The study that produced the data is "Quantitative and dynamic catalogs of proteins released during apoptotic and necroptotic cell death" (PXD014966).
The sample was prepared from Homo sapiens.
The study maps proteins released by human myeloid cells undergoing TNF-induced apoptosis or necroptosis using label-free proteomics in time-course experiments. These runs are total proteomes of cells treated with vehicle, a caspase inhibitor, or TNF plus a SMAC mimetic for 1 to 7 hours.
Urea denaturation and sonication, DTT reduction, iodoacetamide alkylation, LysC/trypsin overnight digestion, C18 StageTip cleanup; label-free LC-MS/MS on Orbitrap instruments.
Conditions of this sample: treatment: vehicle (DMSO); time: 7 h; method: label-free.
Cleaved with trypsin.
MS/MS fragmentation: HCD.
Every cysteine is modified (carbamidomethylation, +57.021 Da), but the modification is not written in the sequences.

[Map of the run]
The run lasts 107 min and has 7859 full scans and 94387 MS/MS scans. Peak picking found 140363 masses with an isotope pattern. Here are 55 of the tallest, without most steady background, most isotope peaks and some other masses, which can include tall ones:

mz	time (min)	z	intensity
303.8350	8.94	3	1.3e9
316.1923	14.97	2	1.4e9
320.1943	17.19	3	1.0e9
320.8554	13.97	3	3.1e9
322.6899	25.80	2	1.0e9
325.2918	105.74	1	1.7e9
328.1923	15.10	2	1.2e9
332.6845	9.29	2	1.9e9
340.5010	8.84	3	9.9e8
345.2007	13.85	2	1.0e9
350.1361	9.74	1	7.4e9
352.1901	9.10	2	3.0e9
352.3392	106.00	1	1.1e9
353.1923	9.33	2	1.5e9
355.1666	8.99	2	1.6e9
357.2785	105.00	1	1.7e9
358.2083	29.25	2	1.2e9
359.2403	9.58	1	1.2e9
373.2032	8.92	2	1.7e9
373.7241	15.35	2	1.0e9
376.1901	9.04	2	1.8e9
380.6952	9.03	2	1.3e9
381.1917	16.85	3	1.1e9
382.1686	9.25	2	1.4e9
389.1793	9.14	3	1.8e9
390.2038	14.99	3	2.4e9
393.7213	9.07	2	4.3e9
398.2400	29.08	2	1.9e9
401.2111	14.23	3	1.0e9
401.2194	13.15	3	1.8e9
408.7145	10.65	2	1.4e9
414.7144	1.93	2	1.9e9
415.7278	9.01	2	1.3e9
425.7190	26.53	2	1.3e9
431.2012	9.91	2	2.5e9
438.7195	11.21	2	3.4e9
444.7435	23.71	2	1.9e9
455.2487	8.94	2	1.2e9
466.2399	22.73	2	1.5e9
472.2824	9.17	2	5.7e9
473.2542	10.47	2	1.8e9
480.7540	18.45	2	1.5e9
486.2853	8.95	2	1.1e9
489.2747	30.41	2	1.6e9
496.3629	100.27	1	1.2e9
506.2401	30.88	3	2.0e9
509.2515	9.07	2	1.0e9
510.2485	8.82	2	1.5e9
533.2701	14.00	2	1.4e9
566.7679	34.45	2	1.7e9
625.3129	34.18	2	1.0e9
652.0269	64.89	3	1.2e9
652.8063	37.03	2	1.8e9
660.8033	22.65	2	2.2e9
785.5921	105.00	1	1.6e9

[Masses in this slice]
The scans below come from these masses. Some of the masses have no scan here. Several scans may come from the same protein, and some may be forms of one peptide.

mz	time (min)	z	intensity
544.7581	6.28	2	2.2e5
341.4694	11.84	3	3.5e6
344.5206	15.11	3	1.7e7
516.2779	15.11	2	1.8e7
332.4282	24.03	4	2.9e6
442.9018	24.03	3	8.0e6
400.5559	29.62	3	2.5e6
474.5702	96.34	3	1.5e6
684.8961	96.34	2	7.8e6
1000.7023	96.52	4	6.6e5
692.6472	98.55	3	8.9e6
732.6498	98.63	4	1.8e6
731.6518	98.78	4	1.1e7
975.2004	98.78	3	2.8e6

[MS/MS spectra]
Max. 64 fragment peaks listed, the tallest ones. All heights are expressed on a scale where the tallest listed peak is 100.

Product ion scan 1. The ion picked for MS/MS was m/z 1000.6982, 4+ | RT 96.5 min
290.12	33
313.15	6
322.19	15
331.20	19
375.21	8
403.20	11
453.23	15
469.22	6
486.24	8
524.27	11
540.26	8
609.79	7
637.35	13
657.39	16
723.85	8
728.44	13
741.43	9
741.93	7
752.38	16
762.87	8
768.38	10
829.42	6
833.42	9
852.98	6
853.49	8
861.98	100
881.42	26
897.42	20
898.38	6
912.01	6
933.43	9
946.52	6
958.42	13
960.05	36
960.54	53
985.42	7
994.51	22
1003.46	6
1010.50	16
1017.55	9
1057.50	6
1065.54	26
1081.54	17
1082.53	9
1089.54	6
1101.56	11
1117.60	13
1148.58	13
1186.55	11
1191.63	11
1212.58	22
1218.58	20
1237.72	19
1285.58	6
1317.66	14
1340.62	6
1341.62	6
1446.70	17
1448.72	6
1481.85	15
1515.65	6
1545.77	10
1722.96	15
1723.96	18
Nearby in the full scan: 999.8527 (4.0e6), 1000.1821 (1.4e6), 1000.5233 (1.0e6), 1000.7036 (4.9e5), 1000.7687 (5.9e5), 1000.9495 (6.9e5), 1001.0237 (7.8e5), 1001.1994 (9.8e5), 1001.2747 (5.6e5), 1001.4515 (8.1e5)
Suggested sequence: M[Oxidation]AAISESNINLCGSHCGVSIGEDGPSQM[Oxidation]ALEDLAMFR (highly likely, 90%)
Peak annotations: y(2) = 322.19, y(3) = 453.23, y(4) = 524.27, y(5) = 637.35, y(6) = 752.38, y(7) = 881.42, y(8) = 994.51, y(9) = 1065.54, y(10) = 1212.58, y(11) = 1340.62, y(13)(2+) = 762.87, b(3) = 290.12, b(4) = 403.20, b(9) = 933.43, y(10)-64 = 1148.58, a(4) = 375.21, int PSQ = 313.15, y(11)+i = 1341.62
Probably mixed in: FLPREEGPYEVEVTYDGVPVPGSPFPLEAVAPTKPSK (4+, m/z 1000.52): y(3) = 331.20, y(6) = 657.39, y(7) = 728.44, b(9) = 1089.54, b(10) = 1218.58, y(12) = 1237.72, b(12) = 1446.70, b(13) = 1545.77, y(17) = 1722.96

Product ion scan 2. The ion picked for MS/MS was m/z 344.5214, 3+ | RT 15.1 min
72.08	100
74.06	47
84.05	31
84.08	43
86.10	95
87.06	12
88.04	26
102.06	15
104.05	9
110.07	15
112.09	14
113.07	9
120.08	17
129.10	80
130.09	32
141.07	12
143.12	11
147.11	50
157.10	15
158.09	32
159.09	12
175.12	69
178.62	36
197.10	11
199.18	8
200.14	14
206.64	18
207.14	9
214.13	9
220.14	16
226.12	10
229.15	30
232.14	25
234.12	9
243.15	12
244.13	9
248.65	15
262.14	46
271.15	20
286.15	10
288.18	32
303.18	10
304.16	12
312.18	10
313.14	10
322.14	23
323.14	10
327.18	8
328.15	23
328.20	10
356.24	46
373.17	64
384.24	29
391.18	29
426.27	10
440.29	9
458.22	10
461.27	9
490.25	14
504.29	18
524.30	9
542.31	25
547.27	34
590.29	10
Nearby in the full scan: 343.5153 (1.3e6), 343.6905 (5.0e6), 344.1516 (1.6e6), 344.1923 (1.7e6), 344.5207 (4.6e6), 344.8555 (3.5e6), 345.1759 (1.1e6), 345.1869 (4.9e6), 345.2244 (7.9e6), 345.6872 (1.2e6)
Suggested sequence: GRGITGVEDK (almost certain, 99%)
Peak annotations: y(1) = 147.11, y(1)(2+) = 74.06, y(2) = 262.14, y(3) = 391.18, y(4) = 490.25, y(5) = 547.27, b(2) = 214.13, b(3) = 271.15, b(4) = 384.24, b(5)(2+) = 243.15, b(6) = 542.31, y(1)-18 = 129.10, y(1)-17 = 130.09, y(2)-18 = 244.13, y(3)-18 = 373.17, b(2)-17 = 197.10, b(6)-18 = 524.30, a(4) = 356.24, int GV = 157.10, V immonium = 72.08, E-18 immonium = 84.05, K-17 immonium = 84.08, L/I immonium = 86.10, D immonium = 88.04, E immonium = 102.06, R-17 immonium = 112.09

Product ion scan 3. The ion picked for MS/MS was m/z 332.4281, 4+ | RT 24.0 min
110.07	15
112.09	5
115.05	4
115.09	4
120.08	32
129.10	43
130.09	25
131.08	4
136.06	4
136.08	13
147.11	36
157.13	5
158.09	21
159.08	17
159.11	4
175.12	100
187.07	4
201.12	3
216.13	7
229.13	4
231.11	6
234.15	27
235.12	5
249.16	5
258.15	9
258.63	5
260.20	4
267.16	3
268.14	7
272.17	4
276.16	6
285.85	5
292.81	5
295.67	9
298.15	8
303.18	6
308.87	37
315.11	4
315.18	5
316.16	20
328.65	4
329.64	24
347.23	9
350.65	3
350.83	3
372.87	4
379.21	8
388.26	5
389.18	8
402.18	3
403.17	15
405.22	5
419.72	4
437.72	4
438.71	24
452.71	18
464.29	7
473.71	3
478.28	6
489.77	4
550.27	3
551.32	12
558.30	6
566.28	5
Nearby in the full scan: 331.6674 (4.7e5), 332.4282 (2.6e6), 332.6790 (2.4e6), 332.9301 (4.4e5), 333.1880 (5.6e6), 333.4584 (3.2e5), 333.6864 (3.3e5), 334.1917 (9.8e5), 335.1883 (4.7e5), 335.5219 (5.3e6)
Suggested sequence: NPHNDRFVLSK (almost certain, 99%)
Peak annotations: y(1) = 147.11, y(2) = 234.15, y(3) = 347.23, y(8)(2+) = 489.77, y(9)(2+) = 558.30, y(1)-18 = 129.10, y(1)-17 = 130.09, y(2)-18 = 216.13, H immonium = 110.07, R-17 immonium = 112.09, F immonium = 120.08

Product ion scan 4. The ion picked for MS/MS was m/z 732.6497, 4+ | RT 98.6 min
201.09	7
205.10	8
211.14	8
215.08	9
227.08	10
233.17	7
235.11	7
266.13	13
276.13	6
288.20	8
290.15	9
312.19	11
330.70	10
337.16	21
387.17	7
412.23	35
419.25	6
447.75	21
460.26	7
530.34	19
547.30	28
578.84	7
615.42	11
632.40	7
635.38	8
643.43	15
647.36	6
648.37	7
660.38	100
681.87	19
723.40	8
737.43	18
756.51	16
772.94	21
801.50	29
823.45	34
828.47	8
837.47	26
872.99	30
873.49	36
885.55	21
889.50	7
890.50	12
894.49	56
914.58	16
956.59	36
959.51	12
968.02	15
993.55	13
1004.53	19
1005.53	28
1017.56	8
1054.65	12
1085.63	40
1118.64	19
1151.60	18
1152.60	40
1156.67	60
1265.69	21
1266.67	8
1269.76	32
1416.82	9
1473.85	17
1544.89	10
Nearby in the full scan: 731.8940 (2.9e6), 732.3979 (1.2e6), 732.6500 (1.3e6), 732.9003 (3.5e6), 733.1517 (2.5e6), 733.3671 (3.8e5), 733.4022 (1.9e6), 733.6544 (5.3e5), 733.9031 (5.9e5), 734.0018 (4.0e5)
Suggested sequence: GHAAPILYAVW[Trp->Kynurenin]AEAGFLAEAELLNLRK (highly likely, 90%)
Peak annotations: y(4) = 530.34, y(5) = 643.43, y(6) = 756.51, y(7) = 885.55, y(8) = 956.59, y(9) = 1085.63, y(10) = 1156.67, y(10)(2+) = 578.84, y(11) = 1269.76, y(11)(2+) = 635.38, y(12) = 1416.82, y(13) = 1473.85, y(13)(2+) = 737.43, y(14) = 1544.89, y(14)(2+) = 772.94, y(15)(2+) = 837.47, y(16)(2+) = 872.99, y(17)(2+) = 968.02, y(18)(2+) = 1017.56, b(3) = 266.13, b(4) = 337.16, b(6) = 547.30, b(7) = 660.38, b(7)(2+) = 330.70, b(8) = 823.45, b(8)(2+) = 412.23, b(9) = 894.49, b(9)(2+) = 447.75, b(10) = 993.55, y(17)-17(2+) = 959.51, int AE = 201.09, int GF = 205.10, int PI = 211.14, int YA = 235.11, int AGF = 276.13, int VW[Trp->Kynurenin] = 290.15, y(16)(2+)+i = 873.49

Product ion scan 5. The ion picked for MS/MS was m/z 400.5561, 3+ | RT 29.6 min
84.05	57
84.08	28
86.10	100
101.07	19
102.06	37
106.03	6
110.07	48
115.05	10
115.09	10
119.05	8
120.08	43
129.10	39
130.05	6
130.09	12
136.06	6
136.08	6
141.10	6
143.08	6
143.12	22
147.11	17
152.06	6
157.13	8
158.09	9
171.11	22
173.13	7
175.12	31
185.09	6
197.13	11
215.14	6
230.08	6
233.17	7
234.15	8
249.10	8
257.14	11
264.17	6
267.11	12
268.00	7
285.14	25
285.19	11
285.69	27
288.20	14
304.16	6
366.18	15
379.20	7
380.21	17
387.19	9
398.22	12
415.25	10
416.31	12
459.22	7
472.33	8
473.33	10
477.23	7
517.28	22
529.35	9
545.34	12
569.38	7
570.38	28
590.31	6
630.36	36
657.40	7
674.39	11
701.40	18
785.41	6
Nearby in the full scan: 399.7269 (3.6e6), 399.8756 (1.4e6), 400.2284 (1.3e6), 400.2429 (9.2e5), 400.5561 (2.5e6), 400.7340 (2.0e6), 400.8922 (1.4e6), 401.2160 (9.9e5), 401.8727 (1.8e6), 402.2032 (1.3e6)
Suggested sequence: HFLQEELRK (almost certain, 99%)
Peak annotations: y(1) = 147.11, y(4) = 545.34, y(5) = 674.39, b(2) = 285.14, b(3) = 398.22, y(1)-18 = 129.10, y(1)-17 = 130.09, y(4)-18(2+) = 264.17, y(6)-17 = 785.41, b(3)-18 = 380.21, a(2) = 257.14, E-18 immonium = 84.05, K-17 immonium = 84.08, L/I immonium = 86.10, Q immonium = 101.07, E immonium = 102.06, H immonium = 110.07, F immonium = 120.08

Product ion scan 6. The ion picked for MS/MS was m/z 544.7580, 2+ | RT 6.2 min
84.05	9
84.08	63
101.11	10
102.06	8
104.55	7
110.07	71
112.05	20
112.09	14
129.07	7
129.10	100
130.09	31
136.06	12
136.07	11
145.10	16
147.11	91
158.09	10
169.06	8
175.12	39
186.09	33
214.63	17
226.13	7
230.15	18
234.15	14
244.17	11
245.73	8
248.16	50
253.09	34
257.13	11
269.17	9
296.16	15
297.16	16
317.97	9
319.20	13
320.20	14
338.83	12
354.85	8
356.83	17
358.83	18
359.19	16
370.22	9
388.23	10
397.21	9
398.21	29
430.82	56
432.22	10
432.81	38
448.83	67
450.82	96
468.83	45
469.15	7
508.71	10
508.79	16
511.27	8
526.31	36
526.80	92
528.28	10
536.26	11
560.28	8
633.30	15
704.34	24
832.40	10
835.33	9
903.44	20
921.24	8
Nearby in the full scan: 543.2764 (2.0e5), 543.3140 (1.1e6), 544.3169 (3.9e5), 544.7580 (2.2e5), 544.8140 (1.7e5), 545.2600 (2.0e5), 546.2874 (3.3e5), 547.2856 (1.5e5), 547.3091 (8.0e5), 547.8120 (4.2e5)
Suggested sequence: GQAQASNGAER (highly likely, 90%)
Peak annotations: y(1) = 175.12, y(4) = 432.22, y(6) = 633.30, y(7) = 704.34, y(8) = 832.40, y(9) = 903.44, b(2) = 186.09, b(3) = 257.13, b(2)-17 = 169.06, a(2) = 158.09, E-18 immonium = 84.05, E immonium = 102.06, R-17 immonium = 112.09

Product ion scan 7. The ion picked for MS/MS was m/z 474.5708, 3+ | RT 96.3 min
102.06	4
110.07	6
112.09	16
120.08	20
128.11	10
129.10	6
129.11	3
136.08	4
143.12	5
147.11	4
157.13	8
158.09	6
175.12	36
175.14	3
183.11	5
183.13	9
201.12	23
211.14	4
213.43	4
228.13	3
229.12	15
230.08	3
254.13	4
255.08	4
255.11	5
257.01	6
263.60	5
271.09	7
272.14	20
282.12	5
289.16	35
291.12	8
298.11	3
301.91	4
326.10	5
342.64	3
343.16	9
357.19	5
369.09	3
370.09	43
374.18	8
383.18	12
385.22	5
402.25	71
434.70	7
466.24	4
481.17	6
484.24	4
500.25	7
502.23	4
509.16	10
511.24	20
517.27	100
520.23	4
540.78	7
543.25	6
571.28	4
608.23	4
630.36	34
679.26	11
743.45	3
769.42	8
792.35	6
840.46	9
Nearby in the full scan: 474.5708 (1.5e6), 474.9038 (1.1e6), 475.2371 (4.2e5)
Suggested sequence: unassigned

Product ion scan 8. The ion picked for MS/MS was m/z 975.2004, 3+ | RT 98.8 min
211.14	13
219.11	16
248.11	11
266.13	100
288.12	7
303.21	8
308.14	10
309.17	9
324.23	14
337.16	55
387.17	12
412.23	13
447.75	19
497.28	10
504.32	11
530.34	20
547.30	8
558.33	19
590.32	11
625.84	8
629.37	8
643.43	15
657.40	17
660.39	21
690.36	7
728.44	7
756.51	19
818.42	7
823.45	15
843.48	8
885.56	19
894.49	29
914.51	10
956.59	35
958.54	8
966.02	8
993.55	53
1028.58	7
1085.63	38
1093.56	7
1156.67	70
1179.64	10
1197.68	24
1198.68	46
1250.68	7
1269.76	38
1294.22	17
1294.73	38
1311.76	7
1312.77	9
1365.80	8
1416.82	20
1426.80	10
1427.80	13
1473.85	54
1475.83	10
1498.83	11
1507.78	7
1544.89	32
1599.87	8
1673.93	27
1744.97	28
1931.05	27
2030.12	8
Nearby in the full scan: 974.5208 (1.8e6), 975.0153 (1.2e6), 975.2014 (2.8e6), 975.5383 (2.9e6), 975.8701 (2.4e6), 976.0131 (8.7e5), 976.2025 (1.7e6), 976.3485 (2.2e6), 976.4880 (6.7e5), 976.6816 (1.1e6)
Relative to scan 4, this peptide measures about 3.99 Da lighter. Shared peaks include that scan's y(7), y(8), y(9), y(10), y(11), y(12), y(13) and y(14). Moved by the same mass, divided by the ion's charge: scan 4's y(17)(2+) to 966.02.
Suggested sequence: GHAAPILYAVWAEAGFLAEAELLNLRK (almost certain, 98%)
Peak annotations: y(2) = 303.21, y(4) = 530.34, y(5) = 643.43, y(6) = 756.51, y(7) = 885.56, y(8) = 956.59, y(9) = 1085.63, y(10) = 1156.67, y(11) = 1269.76, y(12) = 1416.82, y(13) = 1473.85, y(14) = 1544.89, y(15) = 1673.93, y(16) = 1744.97, y(17) = 1931.05, y(17)(2+) = 966.02, y(18) = 2030.12, y(23)(2+) = 1294.22, b(3) = 266.13, b(4) = 337.16, b(6) = 547.30, b(7) = 660.39, b(8) = 823.45, b(8)(2+) = 412.23, b(9) = 894.49, b(9)(2+) = 447.75, b(10) = 993.55, b(10)(2+) = 497.28, b(11) = 1179.64, b(11)(2+) = 590.32, b(12) = 1250.68, b(12)(2+) = 625.84, b(13)(2+) = 690.36, b(15) = 1507.78, b(3)-18 = 248.11, a(4) = 309.17, int PI = 211.14, int PIL = 324.23, int WAE = 387.17, int PILYA = 558.33, int PILYAV = 657.40, y(23)(2+)+i = 1294.73

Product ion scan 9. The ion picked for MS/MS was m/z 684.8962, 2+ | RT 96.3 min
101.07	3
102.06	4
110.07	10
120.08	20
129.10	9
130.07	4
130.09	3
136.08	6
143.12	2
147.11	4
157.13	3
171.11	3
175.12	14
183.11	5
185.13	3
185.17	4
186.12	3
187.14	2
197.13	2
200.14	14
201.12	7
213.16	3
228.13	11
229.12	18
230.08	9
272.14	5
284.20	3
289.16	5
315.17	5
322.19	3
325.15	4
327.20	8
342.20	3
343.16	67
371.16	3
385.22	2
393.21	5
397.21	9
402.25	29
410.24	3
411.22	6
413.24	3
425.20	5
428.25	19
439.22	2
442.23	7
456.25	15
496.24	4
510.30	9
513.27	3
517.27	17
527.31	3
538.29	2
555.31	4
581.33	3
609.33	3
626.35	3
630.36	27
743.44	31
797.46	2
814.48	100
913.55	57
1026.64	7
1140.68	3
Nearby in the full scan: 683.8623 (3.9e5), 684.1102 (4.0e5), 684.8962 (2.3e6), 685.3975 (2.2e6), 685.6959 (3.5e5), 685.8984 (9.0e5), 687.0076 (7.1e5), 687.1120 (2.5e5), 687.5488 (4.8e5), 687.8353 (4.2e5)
Suggested sequence: LDNLVAILDINR (almost certain, 99%)
Peak annotations: y(1) = 175.12, y(2) = 289.16, y(3) = 402.25, y(4) = 517.27, y(5) = 630.36, y(6) = 743.44, y(7) = 814.48, y(8) = 913.55, y(9) = 1026.64, y(10) = 1140.68, b(2) = 229.12, b(3) = 343.16, b(4) = 456.25, b(5) = 555.31, b(6) = 626.35, y(2)-17 = 272.14, y(3)-17 = 385.22, y(7)-17 = 797.46, b(3)-18 = 325.15, b(4)-17 = 439.22, b(5)-17 = 538.29, b(6)-17 = 609.33, a(2) = 201.12, a(3) = 315.17, a(4) = 428.25, int VA-28 = 143.12, int AI-28 = 157.13, int VA = 171.11, int AI = 185.13, int LV-28 = 185.17, int NL-28 = 200.14, int LV = 213.16, int NL = 228.13, int DN = 230.08, int LVA = 284.20, int NLV = 327.20, int ILD = 342.20, int AILD = 413.24, int DNLV = 442.23

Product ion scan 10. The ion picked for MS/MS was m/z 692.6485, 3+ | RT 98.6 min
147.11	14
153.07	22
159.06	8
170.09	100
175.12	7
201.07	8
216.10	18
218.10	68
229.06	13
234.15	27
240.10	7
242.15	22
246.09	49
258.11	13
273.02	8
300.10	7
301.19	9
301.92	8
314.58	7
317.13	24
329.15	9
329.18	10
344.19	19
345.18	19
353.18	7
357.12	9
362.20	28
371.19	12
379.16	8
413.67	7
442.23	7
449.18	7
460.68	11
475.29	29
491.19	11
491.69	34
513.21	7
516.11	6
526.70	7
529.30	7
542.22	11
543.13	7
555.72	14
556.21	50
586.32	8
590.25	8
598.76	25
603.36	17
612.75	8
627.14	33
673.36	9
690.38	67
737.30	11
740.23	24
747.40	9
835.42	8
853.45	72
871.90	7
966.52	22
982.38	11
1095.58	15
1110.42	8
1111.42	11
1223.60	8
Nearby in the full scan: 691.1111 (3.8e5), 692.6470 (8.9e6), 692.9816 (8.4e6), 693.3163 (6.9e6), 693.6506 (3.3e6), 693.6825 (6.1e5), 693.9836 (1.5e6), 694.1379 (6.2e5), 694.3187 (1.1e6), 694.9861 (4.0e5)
Suggested sequence: NMAEQIIQEIYSQIQSK and an iron(III) ion in place of three protons (+52.911 Da), position not fixed by the fragments (highly likely, 90%)
Peak annotations: y(1) = 147.11, y(2) = 234.15, y(3) = 362.20, y(4) = 475.29, y(6) = 690.38, y(7) = 853.45, y(8) = 966.52, y(9) = 1095.58, b(2) = 246.09, b(3) = 317.13, b(5) = 627.14, b(6) = 740.23, b(9) = 1110.42, y(3)-18 = 344.19, y(3)-17 = 345.18, y(5)-17 = 586.32, y(6)-17 = 673.36, y(14)-17(2+) = 871.90, b(2)-17 = 229.06, b(3)-17 = 300.10, a(2) = 218.10, int SQ = 216.10, int QI = 242.15, int SQI = 329.18, int IQE-18 = 353.18, int IQE = 371.19, int YSQ = 379.16

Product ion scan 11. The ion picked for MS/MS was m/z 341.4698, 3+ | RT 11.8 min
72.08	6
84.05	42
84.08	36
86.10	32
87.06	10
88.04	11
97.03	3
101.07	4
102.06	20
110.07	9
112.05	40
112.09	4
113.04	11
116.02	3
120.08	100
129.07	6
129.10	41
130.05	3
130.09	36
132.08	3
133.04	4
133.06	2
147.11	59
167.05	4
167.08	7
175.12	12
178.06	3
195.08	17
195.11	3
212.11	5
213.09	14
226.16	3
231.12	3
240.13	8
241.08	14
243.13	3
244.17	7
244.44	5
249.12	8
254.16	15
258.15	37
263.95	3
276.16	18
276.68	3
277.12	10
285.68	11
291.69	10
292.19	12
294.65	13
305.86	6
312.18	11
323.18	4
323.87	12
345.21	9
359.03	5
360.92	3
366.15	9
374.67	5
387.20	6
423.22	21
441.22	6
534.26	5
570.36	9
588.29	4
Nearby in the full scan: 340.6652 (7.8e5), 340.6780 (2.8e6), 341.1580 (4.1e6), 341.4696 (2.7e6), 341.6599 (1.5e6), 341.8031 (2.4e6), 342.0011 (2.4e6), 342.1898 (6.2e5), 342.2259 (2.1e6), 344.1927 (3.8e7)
Suggested sequence: NCCFEHR (almost certain, 98%)
Peak annotations: y(1) = 175.12, y(2) = 312.18, y(3) = 441.22, y(4) = 588.29, y(4)(2+) = 294.65, y(5)(2+) = 374.67, y(5)-17(2+) = 366.15, a(1) = 87.06, E-18 immonium = 84.05, E immonium = 102.06, H immonium = 110.07, R-17 immonium = 112.09, F immonium = 120.08, C(cam) immonium = 133.04

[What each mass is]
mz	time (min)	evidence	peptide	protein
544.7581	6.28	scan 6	GQAQASNGAER	GRAMD4
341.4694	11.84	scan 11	NCCFEHR	HGH1
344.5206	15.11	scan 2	GRGITGVEDK	TKT
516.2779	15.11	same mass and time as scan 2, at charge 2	GRGITGVEDK	TKT
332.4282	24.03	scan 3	NPHNDRFVLSK	TKT
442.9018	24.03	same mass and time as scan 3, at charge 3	NPHNDRFVLSK	TKT
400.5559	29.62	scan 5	HFLQEELRK	GRAMD4
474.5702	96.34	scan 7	unknown	-
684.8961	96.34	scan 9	LDNLVAILDINR	TKT
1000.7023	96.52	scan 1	M[Oxidation]AAISESNINLCGSHCGVSIGEDGPSQM[Oxidation]ALEDLAMFR	TKT
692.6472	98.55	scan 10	NMAEQIIQEIYSQIQSK plus an iron(III) ion in place of three protons (+52.911 Da), site not determined	TKT
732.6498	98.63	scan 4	GHAAPILYAVW[Trp->Kynurenin]AEAGFLAEAELLNLRK	TKT
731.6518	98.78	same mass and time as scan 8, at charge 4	GHAAPILYAVWAEAGFLAEAELLNLRK	TKT
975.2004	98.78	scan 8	GHAAPILYAVWAEAGFLAEAELLNLRK	TKT

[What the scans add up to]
- Scans 1, 2, 3, 4, 8, 9 and 10: 6 peptides of Transketolase (TKT, P29401). These scans cover residues 65-102, 175-186, 245-254, 265-281 and 402-438 of its 623 residues.
- Scans 5 and 6: 2 peptides of GRAM domain-containing protein 4 (GRAMD4, Q6IC98). These scans cover residues 92-100 and 147-157 of its 578 residues.